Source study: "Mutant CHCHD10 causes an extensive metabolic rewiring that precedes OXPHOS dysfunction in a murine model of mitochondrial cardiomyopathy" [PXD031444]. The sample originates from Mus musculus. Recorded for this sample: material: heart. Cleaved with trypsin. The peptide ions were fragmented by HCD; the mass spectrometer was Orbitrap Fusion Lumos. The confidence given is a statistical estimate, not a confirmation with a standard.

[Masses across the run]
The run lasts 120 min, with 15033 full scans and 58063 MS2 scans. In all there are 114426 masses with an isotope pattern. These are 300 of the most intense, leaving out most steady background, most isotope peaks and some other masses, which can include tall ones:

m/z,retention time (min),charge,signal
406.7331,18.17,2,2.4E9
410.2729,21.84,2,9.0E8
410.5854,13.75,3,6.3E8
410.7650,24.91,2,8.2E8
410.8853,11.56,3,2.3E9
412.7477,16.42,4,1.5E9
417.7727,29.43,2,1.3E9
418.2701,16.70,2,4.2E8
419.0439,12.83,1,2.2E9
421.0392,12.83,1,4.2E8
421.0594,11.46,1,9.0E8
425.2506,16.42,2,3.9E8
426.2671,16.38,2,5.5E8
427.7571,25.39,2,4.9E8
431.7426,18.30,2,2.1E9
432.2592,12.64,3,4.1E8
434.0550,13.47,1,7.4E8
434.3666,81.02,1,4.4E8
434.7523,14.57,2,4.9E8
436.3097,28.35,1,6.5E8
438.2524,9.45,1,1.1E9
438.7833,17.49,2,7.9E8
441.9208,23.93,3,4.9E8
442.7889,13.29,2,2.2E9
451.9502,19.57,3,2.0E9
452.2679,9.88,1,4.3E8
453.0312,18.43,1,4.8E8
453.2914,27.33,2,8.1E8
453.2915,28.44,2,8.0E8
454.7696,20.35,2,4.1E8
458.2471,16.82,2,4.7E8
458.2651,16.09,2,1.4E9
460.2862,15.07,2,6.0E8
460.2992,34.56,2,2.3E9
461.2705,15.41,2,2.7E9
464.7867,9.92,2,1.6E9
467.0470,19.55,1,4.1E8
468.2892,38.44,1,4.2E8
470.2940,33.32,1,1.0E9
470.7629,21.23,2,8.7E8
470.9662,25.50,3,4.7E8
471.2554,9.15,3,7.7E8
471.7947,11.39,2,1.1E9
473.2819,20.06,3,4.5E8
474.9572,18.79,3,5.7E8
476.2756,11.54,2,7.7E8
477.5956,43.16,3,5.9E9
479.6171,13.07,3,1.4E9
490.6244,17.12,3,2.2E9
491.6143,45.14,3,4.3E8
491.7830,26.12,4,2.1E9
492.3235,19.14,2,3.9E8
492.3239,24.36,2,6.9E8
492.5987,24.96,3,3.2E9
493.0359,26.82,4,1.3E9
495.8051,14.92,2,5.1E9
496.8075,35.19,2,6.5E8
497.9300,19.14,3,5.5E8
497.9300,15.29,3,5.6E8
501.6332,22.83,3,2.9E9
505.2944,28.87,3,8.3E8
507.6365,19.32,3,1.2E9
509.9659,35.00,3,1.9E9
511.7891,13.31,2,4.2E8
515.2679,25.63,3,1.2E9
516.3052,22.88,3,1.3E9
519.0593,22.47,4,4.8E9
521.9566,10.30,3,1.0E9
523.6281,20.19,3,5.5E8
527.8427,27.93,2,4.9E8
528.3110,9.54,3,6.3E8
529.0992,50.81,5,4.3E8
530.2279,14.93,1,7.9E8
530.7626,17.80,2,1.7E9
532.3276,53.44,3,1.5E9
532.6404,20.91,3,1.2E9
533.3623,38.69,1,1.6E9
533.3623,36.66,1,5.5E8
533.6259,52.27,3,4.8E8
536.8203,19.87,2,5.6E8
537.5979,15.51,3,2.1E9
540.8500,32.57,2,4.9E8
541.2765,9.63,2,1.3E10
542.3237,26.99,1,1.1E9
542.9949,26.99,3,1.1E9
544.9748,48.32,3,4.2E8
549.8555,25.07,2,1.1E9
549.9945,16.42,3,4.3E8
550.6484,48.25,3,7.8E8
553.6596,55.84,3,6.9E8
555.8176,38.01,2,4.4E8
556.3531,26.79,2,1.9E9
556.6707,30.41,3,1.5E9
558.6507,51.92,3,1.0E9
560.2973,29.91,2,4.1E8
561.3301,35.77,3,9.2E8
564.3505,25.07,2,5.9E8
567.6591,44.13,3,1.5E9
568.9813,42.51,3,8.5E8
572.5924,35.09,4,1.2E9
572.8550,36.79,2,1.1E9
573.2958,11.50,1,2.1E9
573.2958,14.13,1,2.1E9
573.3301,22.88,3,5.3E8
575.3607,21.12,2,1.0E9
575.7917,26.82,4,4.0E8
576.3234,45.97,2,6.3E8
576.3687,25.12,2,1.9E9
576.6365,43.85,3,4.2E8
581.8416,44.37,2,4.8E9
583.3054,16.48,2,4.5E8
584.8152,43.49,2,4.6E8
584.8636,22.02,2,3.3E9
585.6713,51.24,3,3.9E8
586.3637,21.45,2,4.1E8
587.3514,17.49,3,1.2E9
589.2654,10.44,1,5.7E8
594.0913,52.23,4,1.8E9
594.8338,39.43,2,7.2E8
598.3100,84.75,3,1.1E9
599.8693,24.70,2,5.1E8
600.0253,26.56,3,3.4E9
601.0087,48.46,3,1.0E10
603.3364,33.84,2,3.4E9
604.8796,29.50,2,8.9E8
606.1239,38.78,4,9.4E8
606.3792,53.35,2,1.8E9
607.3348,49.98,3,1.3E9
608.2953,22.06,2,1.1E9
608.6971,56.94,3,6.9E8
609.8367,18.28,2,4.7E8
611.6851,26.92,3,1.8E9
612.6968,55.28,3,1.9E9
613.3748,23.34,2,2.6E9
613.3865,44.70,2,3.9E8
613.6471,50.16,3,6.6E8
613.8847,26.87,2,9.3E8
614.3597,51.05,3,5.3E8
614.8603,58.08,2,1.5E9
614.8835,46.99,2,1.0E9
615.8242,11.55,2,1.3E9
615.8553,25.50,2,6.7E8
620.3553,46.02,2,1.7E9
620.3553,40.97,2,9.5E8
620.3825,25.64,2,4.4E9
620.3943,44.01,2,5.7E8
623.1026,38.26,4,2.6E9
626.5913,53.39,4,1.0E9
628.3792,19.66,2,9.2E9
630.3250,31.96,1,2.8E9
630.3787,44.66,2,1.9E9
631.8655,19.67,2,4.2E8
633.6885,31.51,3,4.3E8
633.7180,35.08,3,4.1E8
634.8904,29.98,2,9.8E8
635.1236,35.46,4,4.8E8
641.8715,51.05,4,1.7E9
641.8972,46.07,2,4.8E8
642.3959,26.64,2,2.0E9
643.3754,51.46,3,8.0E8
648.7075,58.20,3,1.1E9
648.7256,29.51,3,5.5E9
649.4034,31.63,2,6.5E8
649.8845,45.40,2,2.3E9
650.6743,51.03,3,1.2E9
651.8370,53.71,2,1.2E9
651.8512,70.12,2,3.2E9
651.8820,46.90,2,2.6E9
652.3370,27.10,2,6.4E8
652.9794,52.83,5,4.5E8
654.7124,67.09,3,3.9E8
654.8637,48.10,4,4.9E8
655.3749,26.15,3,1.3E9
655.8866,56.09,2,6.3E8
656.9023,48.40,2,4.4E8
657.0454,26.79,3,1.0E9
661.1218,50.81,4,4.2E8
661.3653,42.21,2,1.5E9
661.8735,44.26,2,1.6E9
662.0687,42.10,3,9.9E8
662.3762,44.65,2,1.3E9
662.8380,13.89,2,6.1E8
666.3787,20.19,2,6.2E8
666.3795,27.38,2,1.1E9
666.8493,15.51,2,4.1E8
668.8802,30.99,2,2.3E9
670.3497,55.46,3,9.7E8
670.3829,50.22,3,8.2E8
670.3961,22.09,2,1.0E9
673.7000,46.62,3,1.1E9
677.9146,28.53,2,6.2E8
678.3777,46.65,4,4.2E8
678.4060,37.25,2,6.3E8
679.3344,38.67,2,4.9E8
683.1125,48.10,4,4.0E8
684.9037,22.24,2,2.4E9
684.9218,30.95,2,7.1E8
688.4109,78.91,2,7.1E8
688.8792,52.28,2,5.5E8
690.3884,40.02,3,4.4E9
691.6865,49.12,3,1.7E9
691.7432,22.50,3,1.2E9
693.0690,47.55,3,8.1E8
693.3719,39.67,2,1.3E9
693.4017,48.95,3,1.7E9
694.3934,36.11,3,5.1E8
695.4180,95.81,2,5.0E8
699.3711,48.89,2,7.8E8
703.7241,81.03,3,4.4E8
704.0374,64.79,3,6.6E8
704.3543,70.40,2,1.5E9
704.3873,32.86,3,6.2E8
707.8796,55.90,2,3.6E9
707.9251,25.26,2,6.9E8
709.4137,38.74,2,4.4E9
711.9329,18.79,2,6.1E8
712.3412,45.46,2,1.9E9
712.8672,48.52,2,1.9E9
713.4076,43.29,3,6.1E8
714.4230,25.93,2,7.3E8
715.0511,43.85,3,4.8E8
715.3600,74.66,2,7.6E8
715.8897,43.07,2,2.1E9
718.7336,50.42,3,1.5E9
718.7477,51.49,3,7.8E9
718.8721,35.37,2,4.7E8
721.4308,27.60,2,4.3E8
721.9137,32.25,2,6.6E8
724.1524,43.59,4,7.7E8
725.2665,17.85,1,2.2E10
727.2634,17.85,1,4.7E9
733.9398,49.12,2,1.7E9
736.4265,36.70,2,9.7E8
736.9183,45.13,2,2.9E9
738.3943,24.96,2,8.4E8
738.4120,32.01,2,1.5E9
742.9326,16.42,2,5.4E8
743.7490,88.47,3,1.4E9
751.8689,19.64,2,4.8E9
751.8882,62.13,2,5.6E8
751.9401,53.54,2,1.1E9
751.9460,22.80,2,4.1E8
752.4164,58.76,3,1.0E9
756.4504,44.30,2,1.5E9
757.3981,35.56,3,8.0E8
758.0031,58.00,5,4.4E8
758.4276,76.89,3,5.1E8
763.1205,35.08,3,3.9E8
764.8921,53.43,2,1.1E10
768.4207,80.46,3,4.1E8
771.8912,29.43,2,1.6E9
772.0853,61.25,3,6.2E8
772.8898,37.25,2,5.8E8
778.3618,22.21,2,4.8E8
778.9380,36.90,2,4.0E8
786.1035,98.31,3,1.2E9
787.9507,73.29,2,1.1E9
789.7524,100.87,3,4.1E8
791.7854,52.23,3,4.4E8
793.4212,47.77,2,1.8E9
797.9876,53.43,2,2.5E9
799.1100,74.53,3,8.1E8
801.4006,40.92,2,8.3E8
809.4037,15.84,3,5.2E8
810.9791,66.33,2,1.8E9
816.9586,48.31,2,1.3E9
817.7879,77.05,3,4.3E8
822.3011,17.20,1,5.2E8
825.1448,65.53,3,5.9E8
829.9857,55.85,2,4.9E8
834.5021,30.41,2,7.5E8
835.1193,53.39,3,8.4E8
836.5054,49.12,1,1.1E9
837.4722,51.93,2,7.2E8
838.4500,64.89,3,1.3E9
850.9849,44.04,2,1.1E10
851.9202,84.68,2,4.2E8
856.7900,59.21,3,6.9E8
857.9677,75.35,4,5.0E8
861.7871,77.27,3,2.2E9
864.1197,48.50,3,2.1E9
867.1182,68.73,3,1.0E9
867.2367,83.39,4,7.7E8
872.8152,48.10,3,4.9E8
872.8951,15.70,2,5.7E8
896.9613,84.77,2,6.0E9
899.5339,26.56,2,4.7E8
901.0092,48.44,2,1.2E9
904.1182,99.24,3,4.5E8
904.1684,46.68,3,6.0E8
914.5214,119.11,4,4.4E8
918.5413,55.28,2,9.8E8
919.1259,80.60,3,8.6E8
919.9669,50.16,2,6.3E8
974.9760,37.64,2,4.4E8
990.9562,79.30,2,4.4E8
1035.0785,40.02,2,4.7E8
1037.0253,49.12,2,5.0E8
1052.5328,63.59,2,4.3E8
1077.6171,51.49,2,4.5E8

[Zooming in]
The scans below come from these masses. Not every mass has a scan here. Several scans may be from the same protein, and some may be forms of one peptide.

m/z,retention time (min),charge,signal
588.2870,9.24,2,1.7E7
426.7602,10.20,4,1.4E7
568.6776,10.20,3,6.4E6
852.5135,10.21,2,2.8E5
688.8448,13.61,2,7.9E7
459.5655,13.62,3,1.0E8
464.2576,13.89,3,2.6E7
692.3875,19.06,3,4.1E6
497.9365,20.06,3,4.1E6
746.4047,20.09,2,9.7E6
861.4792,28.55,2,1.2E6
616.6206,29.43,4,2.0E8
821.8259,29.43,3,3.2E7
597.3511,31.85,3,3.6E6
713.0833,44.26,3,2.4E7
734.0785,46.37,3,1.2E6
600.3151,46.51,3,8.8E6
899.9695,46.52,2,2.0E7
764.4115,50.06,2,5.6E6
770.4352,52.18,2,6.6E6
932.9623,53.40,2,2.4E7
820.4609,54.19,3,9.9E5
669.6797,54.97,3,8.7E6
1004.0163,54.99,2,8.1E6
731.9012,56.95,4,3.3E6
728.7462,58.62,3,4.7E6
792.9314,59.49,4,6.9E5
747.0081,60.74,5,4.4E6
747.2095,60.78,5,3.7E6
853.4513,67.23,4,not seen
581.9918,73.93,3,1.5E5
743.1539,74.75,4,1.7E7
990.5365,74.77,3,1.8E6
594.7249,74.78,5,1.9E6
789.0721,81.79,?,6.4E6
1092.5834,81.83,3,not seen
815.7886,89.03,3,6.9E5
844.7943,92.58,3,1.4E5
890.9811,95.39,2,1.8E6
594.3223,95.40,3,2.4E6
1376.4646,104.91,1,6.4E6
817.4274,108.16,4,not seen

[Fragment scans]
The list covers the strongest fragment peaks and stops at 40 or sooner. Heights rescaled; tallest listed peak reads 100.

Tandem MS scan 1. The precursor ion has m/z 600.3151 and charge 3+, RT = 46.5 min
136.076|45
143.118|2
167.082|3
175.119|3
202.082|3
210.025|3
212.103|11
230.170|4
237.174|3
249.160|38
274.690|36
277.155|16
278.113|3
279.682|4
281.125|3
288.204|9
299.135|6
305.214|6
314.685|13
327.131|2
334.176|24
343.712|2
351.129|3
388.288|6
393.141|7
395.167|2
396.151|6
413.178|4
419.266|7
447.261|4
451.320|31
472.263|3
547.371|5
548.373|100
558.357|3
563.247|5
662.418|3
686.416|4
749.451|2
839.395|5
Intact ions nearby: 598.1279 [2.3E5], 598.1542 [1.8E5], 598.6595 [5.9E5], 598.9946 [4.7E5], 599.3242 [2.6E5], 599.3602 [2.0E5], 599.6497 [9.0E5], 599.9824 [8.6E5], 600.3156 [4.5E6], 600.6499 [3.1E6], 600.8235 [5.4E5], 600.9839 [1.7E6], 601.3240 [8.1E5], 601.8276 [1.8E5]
Match: YLGLYNDPNSNPK[TMTpro]
Confidence: 0.99
Competing matches: none
Annotated peaks: 136.076 (Imm-Y), 202.082 (int. NS), 212.103 (int. PN), 249.160 (a2+), 274.690 (y2++), 277.155 (b2+), 278.113 (int. YN), 281.125 (int. PNS-H2O), 299.135 (int. PNS), 305.214 (tag ion), 327.131 (int. NDP), 334.176 (b3+), 393.141 (int. YND), 413.178 (int. PNSN), 419.266 (a4+), 447.261 (b4+), 451.320 (y1+), 472.263 (y6-NH3++), 548.373 (y2+), 662.418 (y3+), 749.451 (y4+), 839.395 (b7+)

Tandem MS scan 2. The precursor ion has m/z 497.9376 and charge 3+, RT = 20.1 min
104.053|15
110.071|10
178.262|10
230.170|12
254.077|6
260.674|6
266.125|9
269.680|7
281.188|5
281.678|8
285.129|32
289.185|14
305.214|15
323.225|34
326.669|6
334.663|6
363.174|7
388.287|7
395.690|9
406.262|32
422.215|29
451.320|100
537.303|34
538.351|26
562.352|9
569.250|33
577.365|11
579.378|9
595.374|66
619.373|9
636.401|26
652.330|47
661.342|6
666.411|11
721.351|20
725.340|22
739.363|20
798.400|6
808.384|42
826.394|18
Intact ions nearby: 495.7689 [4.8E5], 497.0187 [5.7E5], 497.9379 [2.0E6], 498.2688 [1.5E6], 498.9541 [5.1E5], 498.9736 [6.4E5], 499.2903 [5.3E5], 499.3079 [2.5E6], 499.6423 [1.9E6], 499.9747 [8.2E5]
Match: [TMTpro]-TMDSSAGSK[TMTpro]
Confidence: 0.99
Competing matches: none
Annotated peaks: 104.053 (Imm-M), 260.674 (y2-H2O++), 269.680 (y2++), 289.185 (y3-H2O++), 305.214 (tag ion), 406.262 (b1+), 451.320 (y1+), 537.303 (b2+), 538.351 (y2+), 577.365 (y3-H2O+), 595.374 (y3+), 652.330 (b3+), 666.411 (y4+), 721.351 (b4-H2O+), 739.363 (b4+), 798.400 (a5+), 808.384 (b5-H2O+), 826.394 (b5+)

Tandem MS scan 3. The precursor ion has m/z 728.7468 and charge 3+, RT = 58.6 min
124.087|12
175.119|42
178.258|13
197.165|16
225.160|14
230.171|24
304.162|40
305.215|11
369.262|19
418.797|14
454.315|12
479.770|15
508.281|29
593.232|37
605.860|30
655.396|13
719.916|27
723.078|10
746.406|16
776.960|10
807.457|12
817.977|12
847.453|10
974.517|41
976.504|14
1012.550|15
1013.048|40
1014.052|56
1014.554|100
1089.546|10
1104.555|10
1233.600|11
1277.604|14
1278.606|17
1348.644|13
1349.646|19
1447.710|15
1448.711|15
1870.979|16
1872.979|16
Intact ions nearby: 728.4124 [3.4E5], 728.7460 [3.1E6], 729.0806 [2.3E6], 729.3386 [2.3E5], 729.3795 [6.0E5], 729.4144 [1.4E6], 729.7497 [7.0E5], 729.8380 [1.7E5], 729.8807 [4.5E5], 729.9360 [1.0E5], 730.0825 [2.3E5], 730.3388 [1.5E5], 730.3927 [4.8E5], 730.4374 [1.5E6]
Match: [TMTpro]-K[TMTpro]VAGMDVELTVEER
Confidence: 0.99
Competing matches: none
Annotated peaks: 175.119 (y1+), 304.162 (y2+), 305.215 (tag ion), 369.262 (b1++), 418.797 (b2++), 454.315 (b3++), 605.860 (b6++), 655.396 (b7++), 719.916 (b8++), 746.406 (y6+), 817.977 (b10-H2O++), 974.517 (y8+), 1089.546 (y9+), 1277.604 (y11+), 1278.606 (y11+ M+1), 1348.644 (y12+), 1349.646 (y12+ M+1), 1447.710 (y13+), 1448.711 (y13+ M+1)

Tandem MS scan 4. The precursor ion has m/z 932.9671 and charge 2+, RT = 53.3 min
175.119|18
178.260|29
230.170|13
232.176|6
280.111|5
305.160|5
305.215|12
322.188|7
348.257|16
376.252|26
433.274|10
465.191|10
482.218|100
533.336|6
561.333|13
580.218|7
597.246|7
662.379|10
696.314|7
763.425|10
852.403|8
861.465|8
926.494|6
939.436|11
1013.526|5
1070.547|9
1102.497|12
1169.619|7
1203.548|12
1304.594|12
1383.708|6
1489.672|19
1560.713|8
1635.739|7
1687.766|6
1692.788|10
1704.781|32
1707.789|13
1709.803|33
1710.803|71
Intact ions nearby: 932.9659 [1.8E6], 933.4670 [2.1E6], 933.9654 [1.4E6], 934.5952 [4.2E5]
Match: [TMTpro]-AGQTTYSGVVDC[Carbamidomethyl]FR
Confidence: 0.99
Competing matches: none
Annotated peaks: 175.119 (y1+), 305.160 (y2-NH3+), 305.215 (tag ion), 322.188 (y2+), 348.257 (a1+), 376.252 (b1+), 433.274 (b2+), 465.191 (y3-NH3+), 482.218 (y3+), 533.336 (a3+), 561.333 (b3+), 580.218 (y4-NH3+), 597.246 (y4+), 662.379 (b4+), 696.314 (y5+), 763.425 (b5+), 852.403 (y7+), 926.494 (b6+), 939.436 (y8+), 1013.526 (b7+), 1070.547 (b8+), 1102.497 (y9+), 1169.619 (b9+), 1203.548 (y10+), 1304.594 (y11+), 1383.708 (b11+), 1489.672 (y13+)

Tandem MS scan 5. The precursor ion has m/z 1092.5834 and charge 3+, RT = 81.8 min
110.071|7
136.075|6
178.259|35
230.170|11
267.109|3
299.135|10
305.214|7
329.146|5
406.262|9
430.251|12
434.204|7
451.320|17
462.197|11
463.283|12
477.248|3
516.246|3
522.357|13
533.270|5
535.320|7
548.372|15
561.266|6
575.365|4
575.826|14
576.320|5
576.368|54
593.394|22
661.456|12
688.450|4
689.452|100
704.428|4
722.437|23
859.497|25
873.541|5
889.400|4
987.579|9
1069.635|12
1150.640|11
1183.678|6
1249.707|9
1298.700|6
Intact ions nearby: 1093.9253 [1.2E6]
Match: [TMTpro]-TGLIPSNYVAEQAESIDNPLHEAAK[TMTpro]
Confidence: 0.99
Competing matches: none
Annotated peaks: 110.071 (Imm-H), 136.075 (Imm-Y), 267.109 (int. HE), 299.135 (int. PSN), 305.214 (tag ion), 329.146 (int. AEQ), 406.262 (b1+), 430.251 (y5++), 451.320 (y1+), 462.197 (int. PSNY), 463.283 (b2+), 477.248 (int. PLHE), 522.357 (y2+), 535.320 (y7++), 548.372 (a3+), 561.266 (int. PSNYV), 576.368 (b3+), 593.394 (y3+), 661.456 (a4+), 689.452 (b4+), 704.428 (y4-H2O+), 722.437 (y4+), 859.497 (y5+), 873.541 (b6+), 987.579 (b7+), 1069.635 (y7+), 1150.640 (b8+), 1183.678 (y8+), 1249.707 (b9+), 1298.700 (y9+)

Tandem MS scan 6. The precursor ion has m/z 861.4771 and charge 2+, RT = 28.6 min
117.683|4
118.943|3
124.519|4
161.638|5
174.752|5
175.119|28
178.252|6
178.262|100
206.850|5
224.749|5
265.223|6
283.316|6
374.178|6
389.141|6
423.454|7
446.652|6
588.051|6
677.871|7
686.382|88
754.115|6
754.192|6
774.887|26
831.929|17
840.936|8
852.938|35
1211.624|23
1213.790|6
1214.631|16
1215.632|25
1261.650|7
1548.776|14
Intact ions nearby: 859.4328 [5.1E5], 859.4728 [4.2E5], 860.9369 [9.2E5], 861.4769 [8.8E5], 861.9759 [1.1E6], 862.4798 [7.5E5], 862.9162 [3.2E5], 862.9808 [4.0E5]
Match: unidentified

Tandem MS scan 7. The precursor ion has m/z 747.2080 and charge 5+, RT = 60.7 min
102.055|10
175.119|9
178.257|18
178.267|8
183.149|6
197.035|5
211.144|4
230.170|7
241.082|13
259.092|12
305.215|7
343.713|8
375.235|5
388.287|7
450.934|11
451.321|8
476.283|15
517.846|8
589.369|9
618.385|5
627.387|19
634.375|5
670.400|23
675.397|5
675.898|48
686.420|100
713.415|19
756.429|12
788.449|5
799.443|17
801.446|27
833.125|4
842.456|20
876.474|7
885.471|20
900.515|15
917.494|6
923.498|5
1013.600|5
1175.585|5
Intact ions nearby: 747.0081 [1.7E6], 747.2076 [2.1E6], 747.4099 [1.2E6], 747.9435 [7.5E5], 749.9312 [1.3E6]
Match: [TMTpro]-K[TMTpro]M[Oxidation]LTGSGDPK[TMTpro]EEEEEELVDPLTTVR selected as M+1
Confidence: 0.80
Competing matches: [TMTpro]-K[TMTpro]MLTGSGDP[Oxidation]K[TMTpro]EEEEEELVDPLTTVR selected as M+1 (0.10)
Localization is not certain.
Annotated peaks (top candidate): 102.055 (Imm-E), 175.119 (y1+), 305.215 (tag ion), 343.713 (y6++), 375.235 (y3+), 476.283 (y4+), 589.369 (y5+), 686.420 (y6+), 756.429 (b9++), 788.449 (int. PK[TMTpro]EE), 801.446 (y7+), 900.515 (y8+), 917.494 (int. PK[TMTpro]EEE), 1013.600 (y9+)

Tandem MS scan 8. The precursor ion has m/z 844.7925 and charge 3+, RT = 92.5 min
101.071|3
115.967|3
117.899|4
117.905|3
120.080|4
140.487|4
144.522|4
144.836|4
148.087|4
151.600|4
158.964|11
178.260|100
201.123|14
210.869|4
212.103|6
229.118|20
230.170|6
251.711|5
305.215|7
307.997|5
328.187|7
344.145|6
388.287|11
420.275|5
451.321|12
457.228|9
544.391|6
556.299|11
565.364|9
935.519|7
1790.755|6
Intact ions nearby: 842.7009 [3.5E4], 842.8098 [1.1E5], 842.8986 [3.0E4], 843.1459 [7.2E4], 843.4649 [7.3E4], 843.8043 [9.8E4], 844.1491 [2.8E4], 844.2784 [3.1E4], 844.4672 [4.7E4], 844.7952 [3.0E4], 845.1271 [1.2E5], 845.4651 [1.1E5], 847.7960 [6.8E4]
Match: DIVEVLFTQPNVELNQQNK[TMTpro]
Confidence: 0.90
Competing matches: none
Annotated peaks: 101.071 (Imm-Q), 120.080 (Imm-F), 201.123 (a2+), 229.118 (b2+), 305.215 (tag ion), 328.187 (b3+), 451.321 (y1+), 457.228 (b4+), 556.299 (b5+), 565.364 (y2+), 935.519 (y5+)

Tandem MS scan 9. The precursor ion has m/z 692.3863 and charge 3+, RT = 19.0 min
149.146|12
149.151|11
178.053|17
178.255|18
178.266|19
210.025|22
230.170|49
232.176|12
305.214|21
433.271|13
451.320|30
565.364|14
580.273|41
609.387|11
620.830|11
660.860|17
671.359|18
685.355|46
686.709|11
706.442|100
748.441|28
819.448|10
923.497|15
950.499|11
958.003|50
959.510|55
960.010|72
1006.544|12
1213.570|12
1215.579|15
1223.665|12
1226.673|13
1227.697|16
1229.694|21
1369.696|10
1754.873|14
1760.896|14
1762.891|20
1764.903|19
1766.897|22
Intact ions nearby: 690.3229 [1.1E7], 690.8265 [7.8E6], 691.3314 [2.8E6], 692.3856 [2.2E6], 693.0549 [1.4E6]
Match: [TMTpro]-C[Carbamidomethyl]DGK[TMTpro]GNEPGTK[TMTpro]
Confidence: 0.99
Competing matches: none
Annotated peaks: 305.214 (tag ion), 451.320 (y1+), 580.273 (b2+), 609.387 (y3+), 620.830 (b6++), 685.355 (b7++), 686.709 (prec-NH3+++), 706.442 (y4+), 748.441 (y9++), 1006.544 (y7+), 1369.696 (b7+)

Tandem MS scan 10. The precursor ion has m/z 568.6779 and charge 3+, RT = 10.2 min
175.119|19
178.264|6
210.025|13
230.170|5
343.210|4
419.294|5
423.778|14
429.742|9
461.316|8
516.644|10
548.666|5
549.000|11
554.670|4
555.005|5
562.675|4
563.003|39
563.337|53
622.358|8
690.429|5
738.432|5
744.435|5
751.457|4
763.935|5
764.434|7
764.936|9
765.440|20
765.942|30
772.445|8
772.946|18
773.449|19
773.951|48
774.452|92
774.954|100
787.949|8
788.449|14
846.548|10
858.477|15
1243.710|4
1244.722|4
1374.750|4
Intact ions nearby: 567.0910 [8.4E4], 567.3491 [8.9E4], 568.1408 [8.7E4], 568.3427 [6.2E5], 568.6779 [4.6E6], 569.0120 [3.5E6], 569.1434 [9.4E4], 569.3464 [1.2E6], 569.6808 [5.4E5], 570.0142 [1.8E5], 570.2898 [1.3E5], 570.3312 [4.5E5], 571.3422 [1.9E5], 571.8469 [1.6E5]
Match: [TMTpro]-RPQGDK[TMTpro]APAR
Confidence: 0.90
Competing matches: none
Annotated peaks: 175.119 (y1+), 343.210 (y3+), 423.778 (y5++), 429.742 (b5++), 461.316 (b1+), 562.675 (prec-H2O+++), 563.003 (prec-NH3+++), 563.337 (prec-NH3+++ M+1), 622.358 (y9++), 846.548 (y5+), 858.477 (b5+), 1243.710 (y9+), 1244.722 (y9+ M+1)

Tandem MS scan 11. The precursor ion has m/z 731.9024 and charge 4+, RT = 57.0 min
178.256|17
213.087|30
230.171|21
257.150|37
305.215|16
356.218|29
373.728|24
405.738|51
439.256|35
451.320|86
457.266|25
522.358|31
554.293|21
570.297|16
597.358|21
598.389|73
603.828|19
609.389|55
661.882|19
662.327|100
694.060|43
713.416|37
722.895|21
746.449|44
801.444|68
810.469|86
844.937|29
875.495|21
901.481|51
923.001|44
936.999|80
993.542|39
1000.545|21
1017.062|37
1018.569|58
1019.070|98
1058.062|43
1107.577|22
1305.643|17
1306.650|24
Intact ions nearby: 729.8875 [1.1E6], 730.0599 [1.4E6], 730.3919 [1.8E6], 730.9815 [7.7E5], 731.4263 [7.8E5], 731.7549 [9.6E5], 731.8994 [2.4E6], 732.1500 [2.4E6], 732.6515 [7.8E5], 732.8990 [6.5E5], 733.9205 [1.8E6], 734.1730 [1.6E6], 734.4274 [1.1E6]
Match: IADENGK[TMTpro]PRPAFSNALEPDFK[TMTpro]
Confidence: 0.90
Competing matches: none
Annotated peaks: 305.215 (tag ion), 405.738 (y4++), 451.320 (y1+), 598.389 (y2+), 713.416 (y3+), 810.469 (y4+), 901.481 (b14++), 936.999 (b15++), 993.542 (b16++), 1058.062 (b17++)

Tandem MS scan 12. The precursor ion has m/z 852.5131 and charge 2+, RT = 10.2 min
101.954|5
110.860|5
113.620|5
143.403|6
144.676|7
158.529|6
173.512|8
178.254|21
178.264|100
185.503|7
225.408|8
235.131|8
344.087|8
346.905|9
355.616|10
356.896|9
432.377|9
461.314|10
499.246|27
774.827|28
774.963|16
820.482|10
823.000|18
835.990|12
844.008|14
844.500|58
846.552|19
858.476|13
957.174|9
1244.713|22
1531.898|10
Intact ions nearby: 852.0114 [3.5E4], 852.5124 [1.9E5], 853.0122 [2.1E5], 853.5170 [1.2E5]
The same neutral mass as scan 10, in a different charge state and at about the same time. The peaks in common include scan 10's b1+, b5+ and y5+.
Match: [TMTpro]-RPQGDK[TMTpro]APAR
Confidence: 0.60
Competing matches: another sequence or form (0.40)
Annotated peaks: 461.314 (b1+), 844.008 (prec-NH3++), 846.552 (y5+), 858.476 (b5+)

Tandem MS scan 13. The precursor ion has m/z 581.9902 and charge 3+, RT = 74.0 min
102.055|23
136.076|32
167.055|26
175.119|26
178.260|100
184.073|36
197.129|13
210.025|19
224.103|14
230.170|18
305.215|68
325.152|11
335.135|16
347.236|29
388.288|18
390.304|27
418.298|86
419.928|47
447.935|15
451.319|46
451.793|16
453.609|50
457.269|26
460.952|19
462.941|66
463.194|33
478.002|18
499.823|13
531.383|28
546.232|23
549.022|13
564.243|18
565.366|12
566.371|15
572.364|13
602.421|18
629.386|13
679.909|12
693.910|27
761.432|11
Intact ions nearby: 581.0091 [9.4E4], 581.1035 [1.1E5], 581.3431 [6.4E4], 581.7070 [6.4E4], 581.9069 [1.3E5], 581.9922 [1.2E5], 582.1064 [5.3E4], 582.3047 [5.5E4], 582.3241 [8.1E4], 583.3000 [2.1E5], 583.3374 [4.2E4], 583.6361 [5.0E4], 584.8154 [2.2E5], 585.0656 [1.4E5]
Match: no peptide assigned

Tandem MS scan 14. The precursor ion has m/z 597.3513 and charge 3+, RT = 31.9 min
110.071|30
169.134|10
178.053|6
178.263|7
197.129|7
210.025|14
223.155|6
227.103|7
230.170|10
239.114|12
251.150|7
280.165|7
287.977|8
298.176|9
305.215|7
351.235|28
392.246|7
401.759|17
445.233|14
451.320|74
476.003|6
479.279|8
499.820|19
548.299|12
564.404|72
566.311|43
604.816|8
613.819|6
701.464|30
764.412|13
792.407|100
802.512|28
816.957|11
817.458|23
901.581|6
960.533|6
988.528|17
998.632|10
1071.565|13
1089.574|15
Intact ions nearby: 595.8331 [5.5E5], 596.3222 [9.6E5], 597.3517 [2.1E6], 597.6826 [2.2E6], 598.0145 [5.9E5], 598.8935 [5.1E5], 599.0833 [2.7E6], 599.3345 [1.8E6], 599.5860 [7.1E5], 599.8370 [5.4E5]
Match: [TMTpro]-SSSPEPVTHLK[TMTpro]
Confidence: 0.99
Competing matches: none
Annotated peaks: 110.071 (Imm-H), 169.134 (int. PV-CO), 197.129 (int. PV), 223.155 (int. HL-CO), 227.103 (int. PE), 239.114 (int. TH), 251.150 (int. HL), 280.165 (int. PVT-H2O), 298.176 (int. PVT), 305.215 (tag ion), 351.235 (y3++), 392.246 (b1+), 401.759 (y4++), 451.320 (y1+), 479.279 (b2+), 499.820 (y6++), 548.299 (b3-H2O+), 564.404 (y2+), 566.311 (b3+), 604.816 (b9-H2O++), 613.819 (b9++), 701.464 (y3+), 764.412 (a5+), 792.407 (b5+), 802.512 (y4+), 901.581 (y5+), 960.533 (a7+), 988.528 (b7+), 998.632 (y6+), 1071.565 (b8-H2O+), 1089.574 (b8+)

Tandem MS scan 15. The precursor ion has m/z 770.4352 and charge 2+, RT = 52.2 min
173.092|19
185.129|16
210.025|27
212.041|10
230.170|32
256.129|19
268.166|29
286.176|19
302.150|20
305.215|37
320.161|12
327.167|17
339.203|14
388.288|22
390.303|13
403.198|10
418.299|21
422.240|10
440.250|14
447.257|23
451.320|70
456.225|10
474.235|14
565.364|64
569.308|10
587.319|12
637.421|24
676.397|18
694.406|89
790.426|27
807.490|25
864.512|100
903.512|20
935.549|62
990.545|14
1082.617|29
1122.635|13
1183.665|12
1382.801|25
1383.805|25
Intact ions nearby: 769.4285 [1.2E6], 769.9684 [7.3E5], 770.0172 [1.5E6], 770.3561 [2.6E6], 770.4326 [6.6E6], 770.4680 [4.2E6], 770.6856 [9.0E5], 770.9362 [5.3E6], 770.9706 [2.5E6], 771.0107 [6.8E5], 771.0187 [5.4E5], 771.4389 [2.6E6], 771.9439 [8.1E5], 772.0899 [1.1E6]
Match: LATATFAGIENK[TMTpro]
Confidence: 0.90
Competing matches: none
Annotated peaks: 173.092 (int. AT), 185.129 (b2+), 268.166 (b3-H2O+), 286.176 (b3+), 302.150 (int. ATF-H2O), 305.215 (tag ion), 320.161 (int. ATF), 339.203 (b4-H2O+), 440.250 (b5-H2O+), 451.320 (y1+), 565.364 (y2+), 587.319 (b6-H2O+), 676.397 (y3-H2O+), 694.406 (y3+), 807.490 (y4+), 864.512 (y5+), 935.549 (y6+), 1082.617 (y7+), 1183.665 (y8+)

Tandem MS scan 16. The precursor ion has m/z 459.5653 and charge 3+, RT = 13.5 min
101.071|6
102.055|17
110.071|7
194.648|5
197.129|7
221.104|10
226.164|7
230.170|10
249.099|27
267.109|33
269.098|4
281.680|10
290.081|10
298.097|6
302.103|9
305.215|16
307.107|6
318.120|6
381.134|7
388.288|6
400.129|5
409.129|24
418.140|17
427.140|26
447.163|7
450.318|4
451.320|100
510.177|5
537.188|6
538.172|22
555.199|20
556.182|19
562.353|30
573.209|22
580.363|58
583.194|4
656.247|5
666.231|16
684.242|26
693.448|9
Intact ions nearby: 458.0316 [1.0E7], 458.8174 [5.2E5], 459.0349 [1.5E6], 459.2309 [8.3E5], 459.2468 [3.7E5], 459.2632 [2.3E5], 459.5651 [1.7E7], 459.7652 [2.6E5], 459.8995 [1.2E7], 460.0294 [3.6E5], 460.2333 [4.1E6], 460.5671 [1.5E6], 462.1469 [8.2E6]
Match: EHC[Carbamidomethyl]EQLEK[TMTpro]
Confidence: 0.99
Competing matches: none
Annotated peaks: 101.071 (Imm-Q), 102.055 (a1+), 110.071 (Imm-H), 226.164 (y1++), 249.099 (b2-H2O+), 267.109 (b2+), 281.680 (y2-H2O++), 290.081 (int. C[Carbamidomethyl]E), 298.097 (int. HC[Carbamidomethyl]), 305.215 (tag ion), 400.129 (int. C[Carbamidomethyl]EQ-H2O), 409.129 (b3-H2O+), 418.140 (int. C[Carbamidomethyl]EQ), 427.140 (b3+), 451.320 (y1+), 538.172 (b4-H2O+), 555.199 (int. HC[Carbamidomethyl]EQ), 556.182 (b4+), 562.353 (y2-H2O+), 580.363 (y2+), 656.247 (a5+), 666.231 (b5-H2O+), 684.242 (b5+), 693.448 (y3+)

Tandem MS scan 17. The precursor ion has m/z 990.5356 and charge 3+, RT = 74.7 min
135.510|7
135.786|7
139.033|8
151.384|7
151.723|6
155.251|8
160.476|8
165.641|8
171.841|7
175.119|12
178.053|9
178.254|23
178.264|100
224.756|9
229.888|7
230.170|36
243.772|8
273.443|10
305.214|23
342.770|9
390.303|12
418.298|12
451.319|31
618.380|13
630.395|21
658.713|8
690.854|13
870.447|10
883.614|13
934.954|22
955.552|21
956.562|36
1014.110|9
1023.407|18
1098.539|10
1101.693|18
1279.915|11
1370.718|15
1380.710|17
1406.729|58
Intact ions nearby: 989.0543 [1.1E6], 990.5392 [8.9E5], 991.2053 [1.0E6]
Match: [TMTpro]-LAEQAERYDEMVESMK[TMTpro]K[TMTpro]
Confidence: 0.90
Competing matches: none
Annotated peaks: 305.214 (tag ion), 390.303 (a1+), 418.298 (b1+), 451.319 (y1+), 618.380 (b3+), 690.854 (b9++), 870.447 (b12++), 883.614 (y2+), 934.954 (b13++), 1101.693 (y4+), 1380.710 (b9+)

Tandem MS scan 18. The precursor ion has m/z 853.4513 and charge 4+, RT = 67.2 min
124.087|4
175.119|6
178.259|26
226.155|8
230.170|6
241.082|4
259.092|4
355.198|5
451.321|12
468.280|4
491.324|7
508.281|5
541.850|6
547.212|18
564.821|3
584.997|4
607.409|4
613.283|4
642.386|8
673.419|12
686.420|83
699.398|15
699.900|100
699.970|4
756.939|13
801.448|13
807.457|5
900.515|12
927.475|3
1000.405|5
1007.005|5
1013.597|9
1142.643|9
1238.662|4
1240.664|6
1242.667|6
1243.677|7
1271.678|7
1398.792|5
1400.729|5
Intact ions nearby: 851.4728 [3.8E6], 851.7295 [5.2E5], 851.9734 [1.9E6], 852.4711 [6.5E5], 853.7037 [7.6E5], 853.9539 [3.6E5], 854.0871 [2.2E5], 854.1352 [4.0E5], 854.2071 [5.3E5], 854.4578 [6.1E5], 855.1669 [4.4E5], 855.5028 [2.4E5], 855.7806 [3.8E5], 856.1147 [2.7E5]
Match: [TMTpro]-KMLTGSGDPK[TMTpro]EEEEEELVDPLTTVR
Confidence: 0.75
Competing matches: K[TMTpro]MLTGSGDPK[TMTpro]EEEEEELVDPLTTVR (0.15)
Localization is not certain.
Annotated peaks (top candidate): 175.119 (y1+), 584.997 (b11+++), 686.420 (y6+), 801.448 (y7+), 900.515 (y8+), 1013.597 (y9+), 1142.643 (y10+), 1271.678 (y11+), 1400.729 (y12+)

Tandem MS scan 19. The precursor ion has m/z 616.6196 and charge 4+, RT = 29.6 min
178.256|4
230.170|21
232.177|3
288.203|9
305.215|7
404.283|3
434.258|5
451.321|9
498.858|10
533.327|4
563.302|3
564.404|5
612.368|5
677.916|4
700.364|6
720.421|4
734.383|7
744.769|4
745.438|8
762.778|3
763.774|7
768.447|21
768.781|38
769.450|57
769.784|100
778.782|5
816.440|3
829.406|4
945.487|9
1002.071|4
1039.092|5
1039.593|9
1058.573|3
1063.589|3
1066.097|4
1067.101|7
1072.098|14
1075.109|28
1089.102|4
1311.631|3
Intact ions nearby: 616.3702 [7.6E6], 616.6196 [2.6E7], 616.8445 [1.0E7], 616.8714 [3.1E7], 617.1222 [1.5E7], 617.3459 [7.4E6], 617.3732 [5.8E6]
Match: [TMTpro]-EENK[TMTpro]GGEDK[TMTpro]LK[TMTpro]
Confidence: 0.90
Competing matches: none
Annotated peaks: 305.215 (tag ion), 434.258 (b1+), 451.321 (y1+), 498.858 (y3++), 563.302 (b2+), 564.404 (y2+), 612.368 (prec-NH3++++), 677.916 (y7++), 734.383 (b8++)

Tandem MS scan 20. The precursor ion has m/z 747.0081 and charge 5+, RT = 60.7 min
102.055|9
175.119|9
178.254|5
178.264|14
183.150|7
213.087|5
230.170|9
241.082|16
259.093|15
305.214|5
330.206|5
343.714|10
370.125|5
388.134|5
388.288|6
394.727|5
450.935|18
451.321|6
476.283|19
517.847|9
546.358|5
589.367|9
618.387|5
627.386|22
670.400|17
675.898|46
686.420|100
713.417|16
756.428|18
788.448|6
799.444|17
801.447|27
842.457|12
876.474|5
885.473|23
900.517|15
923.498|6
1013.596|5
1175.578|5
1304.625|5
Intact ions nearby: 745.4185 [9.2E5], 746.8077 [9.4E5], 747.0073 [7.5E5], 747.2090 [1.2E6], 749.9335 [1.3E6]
Match: [TMTpro]-K[TMTpro]M[Oxidation]LTGSGDPK[TMTpro]EEEEEELVDPLTTVR
Confidence: 0.90
Competing matches: none
Annotated peaks: 102.055 (Imm-E), 175.119 (y1+), 305.214 (tag ion), 343.714 (y6++), 370.125 (int. EEE-H2O), 388.134 (int. EEE), 476.283 (y4+), 589.367 (y5+), 686.420 (y6+), 756.428 (b9++), 788.448 (int. PK[TMTpro]EE), 801.447 (y7+), 900.517 (y8+), 1013.596 (y9+)

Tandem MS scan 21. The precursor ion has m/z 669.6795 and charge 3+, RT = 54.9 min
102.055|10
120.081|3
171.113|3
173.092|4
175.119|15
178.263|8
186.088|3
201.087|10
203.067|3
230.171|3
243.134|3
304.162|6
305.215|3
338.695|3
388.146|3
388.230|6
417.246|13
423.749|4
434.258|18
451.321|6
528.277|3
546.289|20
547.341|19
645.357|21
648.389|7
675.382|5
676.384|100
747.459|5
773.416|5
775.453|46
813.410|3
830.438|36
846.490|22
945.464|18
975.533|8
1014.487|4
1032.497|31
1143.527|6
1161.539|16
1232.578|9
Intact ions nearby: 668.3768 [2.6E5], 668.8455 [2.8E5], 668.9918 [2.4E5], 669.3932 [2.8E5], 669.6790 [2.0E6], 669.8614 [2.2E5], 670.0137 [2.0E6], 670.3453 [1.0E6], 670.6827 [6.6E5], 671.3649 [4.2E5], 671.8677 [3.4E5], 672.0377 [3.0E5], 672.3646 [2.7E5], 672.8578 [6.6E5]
Match: [TMTpro]-ELEVAESDGQVELER
Confidence: 0.99
Competing matches: none
Annotated peaks: 102.055 (Imm-E), 171.113 (int. VA), 173.092 (int. AE-CO), 175.119 (y1+), 186.088 (int. GQ), 201.087 (int. AE), 203.067 (int. SD), 243.134 (int. LE), 304.162 (y2+), 305.215 (tag ion), 388.146 (int. SDGQ), 417.246 (y3+), 434.258 (b1+), 528.277 (y4-H2O+), 546.289 (y4+), 547.341 (b2+), 645.357 (y5+), 648.389 (a3+), 676.384 (b3+), 747.459 (a4+), 773.416 (y6+), 775.453 (b4+), 813.410 (y7-NH3+), 830.438 (y7+), 846.490 (b5+), 945.464 (y8+), 975.533 (b6+), 1014.487 (y9-H2O+), 1032.497 (y9+), 1143.527 (y10-H2O+), 1161.539 (y10+), 1232.578 (y11+)

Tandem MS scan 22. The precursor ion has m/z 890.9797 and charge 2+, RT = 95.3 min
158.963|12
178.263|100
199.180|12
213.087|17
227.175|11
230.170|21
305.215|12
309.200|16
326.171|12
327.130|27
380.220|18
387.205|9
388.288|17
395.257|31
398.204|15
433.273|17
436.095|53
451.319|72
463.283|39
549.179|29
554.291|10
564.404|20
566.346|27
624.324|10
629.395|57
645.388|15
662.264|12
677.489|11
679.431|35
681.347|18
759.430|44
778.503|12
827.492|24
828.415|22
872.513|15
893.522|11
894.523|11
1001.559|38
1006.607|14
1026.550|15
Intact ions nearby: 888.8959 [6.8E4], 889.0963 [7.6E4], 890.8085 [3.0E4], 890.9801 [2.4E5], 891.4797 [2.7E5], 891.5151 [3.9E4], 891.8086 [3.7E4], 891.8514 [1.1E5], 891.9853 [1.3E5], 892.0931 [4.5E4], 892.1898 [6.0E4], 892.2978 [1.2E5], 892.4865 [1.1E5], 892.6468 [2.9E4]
Match: LIC[Carbamidomethyl]C[Carbamidomethyl]DILDVLDK[TMTpro]
Confidence: 0.99
Competing matches: none
Annotated peaks: 199.180 (a2+), 227.175 (b2+), 305.215 (tag ion), 387.205 (b3+), 436.095 (int. C[Carbamidomethyl]C[Carbamidomethyl]D), 451.319 (y1+), 549.179 (int. IC[Carbamidomethyl]C[Carbamidomethyl]D), 566.346 (y2+), 662.264 (b5+), 679.431 (y3+), 778.503 (y4+), 893.522 (y5+), 894.523 (y5+ M+1), 1006.607 (y6+)

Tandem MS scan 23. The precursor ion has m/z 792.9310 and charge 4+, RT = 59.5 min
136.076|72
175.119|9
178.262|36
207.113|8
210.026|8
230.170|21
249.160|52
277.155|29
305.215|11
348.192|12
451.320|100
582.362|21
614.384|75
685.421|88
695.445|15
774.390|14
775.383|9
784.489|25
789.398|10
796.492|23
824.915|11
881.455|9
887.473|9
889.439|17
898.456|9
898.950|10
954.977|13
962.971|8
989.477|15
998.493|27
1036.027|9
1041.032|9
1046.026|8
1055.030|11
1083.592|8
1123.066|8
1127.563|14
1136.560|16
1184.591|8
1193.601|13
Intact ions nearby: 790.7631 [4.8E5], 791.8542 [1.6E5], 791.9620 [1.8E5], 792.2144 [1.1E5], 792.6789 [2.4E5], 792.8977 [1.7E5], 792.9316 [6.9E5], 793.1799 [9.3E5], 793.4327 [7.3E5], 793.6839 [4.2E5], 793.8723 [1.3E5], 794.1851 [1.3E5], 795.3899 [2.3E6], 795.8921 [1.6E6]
Match: YLAEFATGNDRK[TMTpro]EAAENSLVAYK[TMTpro]
Confidence: 0.90
Competing matches: none
Annotated peaks: 136.076 (Imm-Y), 249.160 (a2+), 277.155 (b2+), 305.215 (tag ion), 348.192 (b3+), 451.320 (y1+), 614.384 (y2+), 685.421 (y3+), 784.489 (y4+), 1036.027 (b16++), 1127.563 (b18-H2O++), 1136.560 (b18++), 1184.591 (b19-NH3++)

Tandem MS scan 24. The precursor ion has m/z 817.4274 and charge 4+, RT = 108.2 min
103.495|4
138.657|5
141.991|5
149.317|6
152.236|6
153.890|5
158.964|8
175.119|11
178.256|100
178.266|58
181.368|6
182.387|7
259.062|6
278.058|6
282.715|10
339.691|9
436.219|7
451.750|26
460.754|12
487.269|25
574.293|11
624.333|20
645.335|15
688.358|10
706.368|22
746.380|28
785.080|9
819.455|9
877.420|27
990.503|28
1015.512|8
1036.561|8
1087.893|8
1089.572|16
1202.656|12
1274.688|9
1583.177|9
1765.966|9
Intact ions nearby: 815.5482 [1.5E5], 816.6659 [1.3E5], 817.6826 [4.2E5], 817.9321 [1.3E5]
Match: no peptide assigned

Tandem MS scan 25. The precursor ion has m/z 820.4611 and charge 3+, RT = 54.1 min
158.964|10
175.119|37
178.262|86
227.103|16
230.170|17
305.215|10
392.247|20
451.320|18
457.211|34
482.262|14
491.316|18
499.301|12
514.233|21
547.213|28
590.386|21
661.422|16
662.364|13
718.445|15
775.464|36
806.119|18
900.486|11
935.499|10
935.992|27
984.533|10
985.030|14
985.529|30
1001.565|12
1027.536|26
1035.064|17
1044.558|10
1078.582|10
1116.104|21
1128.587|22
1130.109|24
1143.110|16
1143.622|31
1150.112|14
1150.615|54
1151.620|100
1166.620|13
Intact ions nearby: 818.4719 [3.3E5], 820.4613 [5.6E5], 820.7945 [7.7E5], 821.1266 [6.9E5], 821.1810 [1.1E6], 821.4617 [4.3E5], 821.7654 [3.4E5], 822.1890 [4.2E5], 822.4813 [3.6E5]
Match: [TMTpro]-SVVAGGPEVTLTPERYPVQR
Confidence: 0.99
Competing matches: none
Annotated peaks: 175.119 (y1+), 305.215 (tag ion), 392.247 (b1+), 491.316 (b2+), 499.301 (y4+), 590.386 (b3+), 661.422 (b4+), 662.364 (y5+), 718.445 (b5+), 775.464 (b6+), 935.499 (y17++), 985.030 (y18++), 985.529 (y18++ M+1), 1001.565 (b8+), 1027.536 (y8-NH3+), 1044.558 (y8+), 1128.587 (y9-NH3+)

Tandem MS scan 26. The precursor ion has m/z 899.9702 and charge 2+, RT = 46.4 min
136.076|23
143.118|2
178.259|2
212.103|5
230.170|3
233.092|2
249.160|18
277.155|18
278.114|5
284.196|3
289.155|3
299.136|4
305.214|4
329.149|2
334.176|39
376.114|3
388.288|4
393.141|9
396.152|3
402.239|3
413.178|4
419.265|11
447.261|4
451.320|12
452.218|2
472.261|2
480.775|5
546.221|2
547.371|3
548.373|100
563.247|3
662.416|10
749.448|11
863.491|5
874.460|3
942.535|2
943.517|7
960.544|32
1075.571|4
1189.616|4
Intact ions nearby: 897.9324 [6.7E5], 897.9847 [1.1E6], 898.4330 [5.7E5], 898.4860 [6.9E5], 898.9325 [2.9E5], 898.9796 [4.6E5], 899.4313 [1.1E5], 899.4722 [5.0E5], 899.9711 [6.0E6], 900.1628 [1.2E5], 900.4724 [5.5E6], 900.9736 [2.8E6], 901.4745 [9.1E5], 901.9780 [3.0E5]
Same neutral mass as scan 1, in a different charge state and at about the same time. Recurring here: scan 1's b2+, b3+, b4+, y1+, y2+, y3+ and y4+.
Match: YLGLYNDPNSNPK[TMTpro]
Confidence: 0.99
Competing matches: none
Annotated peaks: 136.076 (Imm-Y), 212.103 (int. PN), 249.160 (a2+), 277.155 (b2+), 278.114 (int. YN), 284.196 (int. LGL), 299.136 (int. PNS), 305.214 (tag ion), 334.176 (b3+), 393.141 (int. YND), 413.178 (int. PNSN), 419.265 (a4+), 447.261 (b4+), 451.320 (y1+), 472.261 (y6-NH3++), 480.775 (y6++), 548.373 (y2+), 662.416 (y3+), 749.448 (y4+), 863.491 (y5+), 942.535 (y6-H2O+), 943.517 (y6-NH3+), 960.544 (y6+), 1075.571 (y7+), 1189.616 (y8+)

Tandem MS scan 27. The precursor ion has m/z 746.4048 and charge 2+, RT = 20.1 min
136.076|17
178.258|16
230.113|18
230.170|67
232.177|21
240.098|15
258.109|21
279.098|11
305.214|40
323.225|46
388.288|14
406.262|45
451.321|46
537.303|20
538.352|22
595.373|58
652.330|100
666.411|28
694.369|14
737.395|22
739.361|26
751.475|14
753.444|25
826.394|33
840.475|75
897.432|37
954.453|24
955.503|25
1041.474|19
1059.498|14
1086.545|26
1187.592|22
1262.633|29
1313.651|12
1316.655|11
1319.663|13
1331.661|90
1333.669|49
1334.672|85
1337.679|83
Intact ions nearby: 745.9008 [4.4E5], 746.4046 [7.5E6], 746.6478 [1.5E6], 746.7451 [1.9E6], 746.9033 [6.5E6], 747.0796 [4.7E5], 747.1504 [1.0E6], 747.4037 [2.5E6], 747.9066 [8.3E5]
Same neutral mass as scan 2, in a different charge state and at about the same time. The peaks in common include scan 2's b2+, b3+, b4+, b5+, y1+, y2+, y3+ and y4+.
Match: [TMTpro]-TMDSSAGSK[TMTpro]
Confidence: 0.99
Competing matches: none
Annotated peaks: 305.214 (tag ion), 406.262 (b1+), 451.321 (y1+), 537.303 (b2+), 538.352 (y2+), 595.373 (y3+), 652.330 (b3+), 666.411 (y4+), 737.395 (prec-H2O++), 739.361 (b4+), 753.444 (y5+), 826.394 (b5+), 840.475 (y6+), 897.432 (b6+), 954.453 (b7+), 955.503 (y7+), 1086.545 (y8+)

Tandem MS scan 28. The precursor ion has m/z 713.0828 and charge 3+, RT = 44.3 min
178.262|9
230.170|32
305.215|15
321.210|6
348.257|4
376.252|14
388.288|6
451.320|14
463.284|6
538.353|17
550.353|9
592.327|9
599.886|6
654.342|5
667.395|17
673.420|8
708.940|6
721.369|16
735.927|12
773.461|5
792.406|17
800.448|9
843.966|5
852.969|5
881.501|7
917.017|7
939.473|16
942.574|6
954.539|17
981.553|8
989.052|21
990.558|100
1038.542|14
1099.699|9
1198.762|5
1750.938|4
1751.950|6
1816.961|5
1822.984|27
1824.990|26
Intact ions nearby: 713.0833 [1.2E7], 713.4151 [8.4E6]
Match: [TMTpro]-ASEEAFVK[TMTpro]ESK[TMTpro]
Confidence: 0.99
Competing matches: none
Annotated peaks: 305.215 (tag ion), 348.257 (a1+), 376.252 (b1+), 451.320 (y1+), 463.284 (b2+), 538.353 (y2+), 550.353 (y4++), 592.327 (b3+), 599.886 (y5++), 667.395 (y3+), 673.420 (y6++), 708.940 (y7++), 721.369 (b4+), 735.927 (b8++), 773.461 (y8++), 792.406 (b5+), 800.448 (b9++), 843.966 (b10++), 881.501 (y10++), 939.473 (b6+), 1038.542 (b7+), 1099.699 (y4+), 1198.762 (y5+)

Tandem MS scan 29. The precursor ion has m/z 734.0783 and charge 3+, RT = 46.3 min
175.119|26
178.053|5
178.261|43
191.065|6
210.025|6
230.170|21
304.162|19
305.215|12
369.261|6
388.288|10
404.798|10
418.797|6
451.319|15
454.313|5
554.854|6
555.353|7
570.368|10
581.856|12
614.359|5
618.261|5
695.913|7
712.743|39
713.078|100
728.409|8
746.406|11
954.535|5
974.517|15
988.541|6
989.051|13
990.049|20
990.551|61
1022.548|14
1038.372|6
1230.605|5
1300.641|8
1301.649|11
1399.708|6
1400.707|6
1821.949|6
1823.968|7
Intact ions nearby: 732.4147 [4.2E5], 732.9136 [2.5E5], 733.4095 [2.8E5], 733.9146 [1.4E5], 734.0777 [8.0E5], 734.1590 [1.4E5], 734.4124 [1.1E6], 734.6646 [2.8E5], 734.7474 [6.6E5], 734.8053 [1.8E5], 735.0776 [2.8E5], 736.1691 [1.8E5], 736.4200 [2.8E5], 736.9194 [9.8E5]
Against scan 3, this peptide measures about 15.99 Da heavier. Recurring here: that scan's b1++, b2++, b3++, y1+, y2+, y6+ and y8+.
Match: [TMTpro]-K[TMTpro]VAGM[Oxidation]DVELTVEER
Confidence: 0.99
Competing matches: none
Annotated peaks: 175.119 (y1+), 304.162 (y2+), 305.215 (tag ion), 369.261 (b1++), 418.797 (b2++), 454.313 (b3++), 712.743 (prec-CH4SO+++), 746.406 (y6+), 974.517 (y8+), 1300.641 (y12-CH4SO+), 1301.649 (y12-CH4SO+ M+1), 1399.708 (y13-CH4SO+), 1400.707 (y13-CH4SO+ M+1)

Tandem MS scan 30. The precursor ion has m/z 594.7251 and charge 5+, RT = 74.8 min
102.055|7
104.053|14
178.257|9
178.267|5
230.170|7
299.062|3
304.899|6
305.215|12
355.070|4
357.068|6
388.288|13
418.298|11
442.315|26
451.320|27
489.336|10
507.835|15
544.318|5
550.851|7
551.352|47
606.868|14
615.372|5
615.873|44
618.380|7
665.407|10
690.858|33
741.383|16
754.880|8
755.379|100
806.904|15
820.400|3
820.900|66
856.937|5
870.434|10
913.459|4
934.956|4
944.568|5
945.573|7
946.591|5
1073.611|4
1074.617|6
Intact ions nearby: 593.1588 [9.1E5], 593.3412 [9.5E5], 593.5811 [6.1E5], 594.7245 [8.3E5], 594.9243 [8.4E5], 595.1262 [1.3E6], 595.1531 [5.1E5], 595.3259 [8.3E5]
The same neutral mass as scan 17, at another charge and at about the same time. Shared peaks include that scan's b1+, b3+, b9++, b12++, b13++ and y1+.
Match: [TMTpro]-LAEQAERYDEMVESMK[TMTpro]K[TMTpro]
Confidence: 0.99
Competing matches: none
Annotated peaks: 102.055 (Imm-E), 104.053 (Imm-M), 305.215 (tag ion), 418.298 (b1+), 442.315 (y2++), 451.320 (y1+), 489.336 (b2+), 507.835 (y3++), 551.352 (y4++), 606.868 (y5-H2O++), 615.873 (y5++), 618.380 (b3+), 665.407 (y6++), 690.858 (b9++), 755.379 (b10++), 820.900 (b11++), 870.434 (b12++), 934.956 (b13++)

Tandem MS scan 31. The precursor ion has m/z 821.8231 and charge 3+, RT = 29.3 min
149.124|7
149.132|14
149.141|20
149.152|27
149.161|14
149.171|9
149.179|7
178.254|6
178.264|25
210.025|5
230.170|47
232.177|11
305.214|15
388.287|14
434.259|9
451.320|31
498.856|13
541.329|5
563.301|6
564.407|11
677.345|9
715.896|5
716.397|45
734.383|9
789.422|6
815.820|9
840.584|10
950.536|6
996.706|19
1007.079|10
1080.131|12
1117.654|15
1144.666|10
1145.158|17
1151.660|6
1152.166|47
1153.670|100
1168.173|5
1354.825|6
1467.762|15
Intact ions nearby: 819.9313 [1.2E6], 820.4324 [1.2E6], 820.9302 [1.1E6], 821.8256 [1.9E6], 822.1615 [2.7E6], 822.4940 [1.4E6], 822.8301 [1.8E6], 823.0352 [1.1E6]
Same neutral mass as scan 19, in a different charge state and at about the same time. Shared peaks include scan 19's b1+, b2+, b8++, y1+, y2+ and y3++.
Match: [TMTpro]-EENK[TMTpro]GGEDK[TMTpro]LK[TMTpro]
Confidence: 0.99
Competing matches: none
Annotated peaks: 305.214 (tag ion), 434.259 (b1+), 451.320 (y1+), 498.856 (y3++), 563.301 (b2+), 564.407 (y2+), 677.345 (b3+), 734.383 (b8++), 815.820 (prec-H2O+++), 950.536 (b9++), 996.706 (y3+), 1007.079 (b10++), 1354.825 (y7+), 1467.762 (b8+)

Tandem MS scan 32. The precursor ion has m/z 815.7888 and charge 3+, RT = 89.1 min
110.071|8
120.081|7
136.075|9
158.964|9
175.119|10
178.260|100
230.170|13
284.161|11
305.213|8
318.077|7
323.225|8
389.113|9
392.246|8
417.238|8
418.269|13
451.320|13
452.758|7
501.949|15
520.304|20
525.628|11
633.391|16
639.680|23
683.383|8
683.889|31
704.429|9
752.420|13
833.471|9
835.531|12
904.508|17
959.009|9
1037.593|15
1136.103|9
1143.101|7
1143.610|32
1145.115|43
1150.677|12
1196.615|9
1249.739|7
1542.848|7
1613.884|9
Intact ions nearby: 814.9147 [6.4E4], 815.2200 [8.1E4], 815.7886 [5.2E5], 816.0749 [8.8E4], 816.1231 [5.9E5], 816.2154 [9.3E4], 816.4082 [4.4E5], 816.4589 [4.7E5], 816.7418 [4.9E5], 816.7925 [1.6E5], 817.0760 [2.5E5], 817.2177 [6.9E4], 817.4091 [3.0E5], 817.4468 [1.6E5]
Match: [TMTpro]-SQLAEAYEVLSDEVK[TMTpro]R
Confidence: 0.99
Competing matches: none
Annotated peaks: 136.075 (Imm-Y), 175.119 (y1+), 305.213 (tag ion), 392.246 (b1+), 418.269 (y4++), 520.304 (b2+), 633.391 (b3+), 704.429 (b4+), 833.471 (b5+), 835.531 (y4+), 904.508 (b6+), 1037.593 (y6+), 1150.677 (y7+), 1196.615 (b8+), 1249.739 (y8+)

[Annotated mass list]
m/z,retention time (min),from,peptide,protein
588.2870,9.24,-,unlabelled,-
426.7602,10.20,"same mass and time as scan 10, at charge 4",[TMTpro]-RPQGDK[TMTpro]APAR,Dag1
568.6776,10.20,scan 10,[TMTpro]-RPQGDK[TMTpro]APAR,Dag1
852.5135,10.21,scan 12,[TMTpro]-RPQGDK[TMTpro]APAR (uncertain),"Dag1, if the peptide is right"
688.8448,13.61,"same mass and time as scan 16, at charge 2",EHC[Carbamidomethyl]EQLEK[TMTpro],Uqcrh
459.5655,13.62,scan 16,EHC[Carbamidomethyl]EQLEK[TMTpro],Uqcrh
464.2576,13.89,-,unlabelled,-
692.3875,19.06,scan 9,[TMTpro]-C[Carbamidomethyl]DGK[TMTpro]GNEPGTK[TMTpro],Dnaja3
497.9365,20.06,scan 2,[TMTpro]-TMDSSAGSK[TMTpro],Dnaja3
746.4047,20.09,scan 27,[TMTpro]-TMDSSAGSK[TMTpro],Dnaja3
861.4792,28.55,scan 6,unlabelled,-
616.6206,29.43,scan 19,[TMTpro]-EENK[TMTpro]GGEDK[TMTpro]LK[TMTpro],Ywhae
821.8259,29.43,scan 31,[TMTpro]-EENK[TMTpro]GGEDK[TMTpro]LK[TMTpro],Ywhae
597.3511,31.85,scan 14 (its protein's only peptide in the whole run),[TMTpro]-SSSPEPVTHLK[TMTpro],Arhgap1 (rests on one peptide)
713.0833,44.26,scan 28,[TMTpro]-ASEEAFVK[TMTpro]ESK[TMTpro],Cltb
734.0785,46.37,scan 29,[TMTpro]-K[TMTpro]VAGM[Oxidation]DVELTVEER,Ywhae
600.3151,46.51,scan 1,YLGLYNDPNSNPK[TMTpro],Slc25a12
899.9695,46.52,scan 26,YLGLYNDPNSNPK[TMTpro],Slc25a12
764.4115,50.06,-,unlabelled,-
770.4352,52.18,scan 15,LATATFAGIENK[TMTpro],Slc25a12
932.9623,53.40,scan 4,[TMTpro]-AGQTTYSGVVDC[Carbamidomethyl]FR,Slc25a12
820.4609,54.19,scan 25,[TMTpro]-SVVAGGPEVTLTPERYPVQR,D2hgdh
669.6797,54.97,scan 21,[TMTpro]-ELEVAESDGQVELER,Cdc37
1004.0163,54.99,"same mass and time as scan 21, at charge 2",[TMTpro]-ELEVAESDGQVELER,Cdc37
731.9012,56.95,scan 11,IADENGK[TMTpro]PRPAFSNALEPDFK[TMTpro],Dag1
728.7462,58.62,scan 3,[TMTpro]-K[TMTpro]VAGMDVELTVEER,Ywhae
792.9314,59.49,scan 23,YLAEFATGNDRK[TMTpro]EAAENSLVAYK[TMTpro],Ywhae
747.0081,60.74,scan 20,[TMTpro]-K[TMTpro]M[Oxidation]LTGSGDPK[TMTpro]EEEEEELVDPLTTVR,Uqcrh
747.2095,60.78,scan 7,[TMTpro]-K[TMTpro]M[Oxidation]LTGSGDPK[TMTpro]EEEEEELVDPLTTVR selected as M+1 (site uncertain),Uqcrh
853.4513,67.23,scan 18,[TMTpro]-KMLTGSGDPK[TMTpro]EEEEEELVDPLTTVR (site uncertain),Uqcrh
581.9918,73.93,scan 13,unlabelled,-
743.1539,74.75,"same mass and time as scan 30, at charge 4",[TMTpro]-LAEQAERYDEMVESMK[TMTpro]K[TMTpro],Ywhae
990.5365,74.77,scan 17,[TMTpro]-LAEQAERYDEMVESMK[TMTpro]K[TMTpro],Ywhae
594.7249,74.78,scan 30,[TMTpro]-LAEQAERYDEMVESMK[TMTpro]K[TMTpro],Ywhae
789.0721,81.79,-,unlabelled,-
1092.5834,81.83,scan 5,[TMTpro]-TGLIPSNYVAEQAESIDNPLHEAAK[TMTpro],Ostf1
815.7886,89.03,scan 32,[TMTpro]-SQLAEAYEVLSDEVK[TMTpro]R,Dnaja3
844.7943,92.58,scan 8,DIVEVLFTQPNVELNQQNK[TMTpro],Ostf1
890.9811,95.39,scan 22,LIC[Carbamidomethyl]C[Carbamidomethyl]DILDVLDK[TMTpro],Ywhae
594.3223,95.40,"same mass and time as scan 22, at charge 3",LIC[Carbamidomethyl]C[Carbamidomethyl]DILDVLDK[TMTpro],Ywhae
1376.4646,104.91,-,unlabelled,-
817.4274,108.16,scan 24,unlabelled,-

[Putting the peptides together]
- Scans 1, 4, 15 and 26: 3 peptides of Electrogenic aspartate/glutamate antiporter SLC25A12, mitochondrial (Slc25a12, Q8BH59). These scans cover residues 43-55, 552-565 and 641-652 of its 677 residues.
- Scans 2, 9, 27 and 32: 3 peptides of DnaJ homolog subfamily A member 3, mitochondrial (Dnaja3, Q99M87). These scans cover residues 136-151, 239-249 and 450-458 of its 480 residues.
- Scans 3, 17, 19, 22, 23, 29, 30 and 31: 5 peptides of 14-3-3 protein epsilon (Ywhae, P62259). These scans cover residues 13-42, 70-80, 95-106 and 131-153 of its 255 residues.
- Scans 5 and 8: 2 peptides of Osteoclast-stimulating factor 1 (Ostf1, Q62422). These scans cover residues 58-82 and 120-138 of its 215 residues.
- Scans 7, 16, 18 and 20: 2 peptides of Cytochrome b-c1 complex subunit 6, mitochondrial (Uqcrh, P99028). These scans cover residues 8-40 of its 89 residues.
- Scans 10 and 11: 2 peptides of Dystroglycan 1 (Dag1, Q62165). These scans cover residues 596-605 and 679-699 of its 893 residues. Scan 12 may belong here too.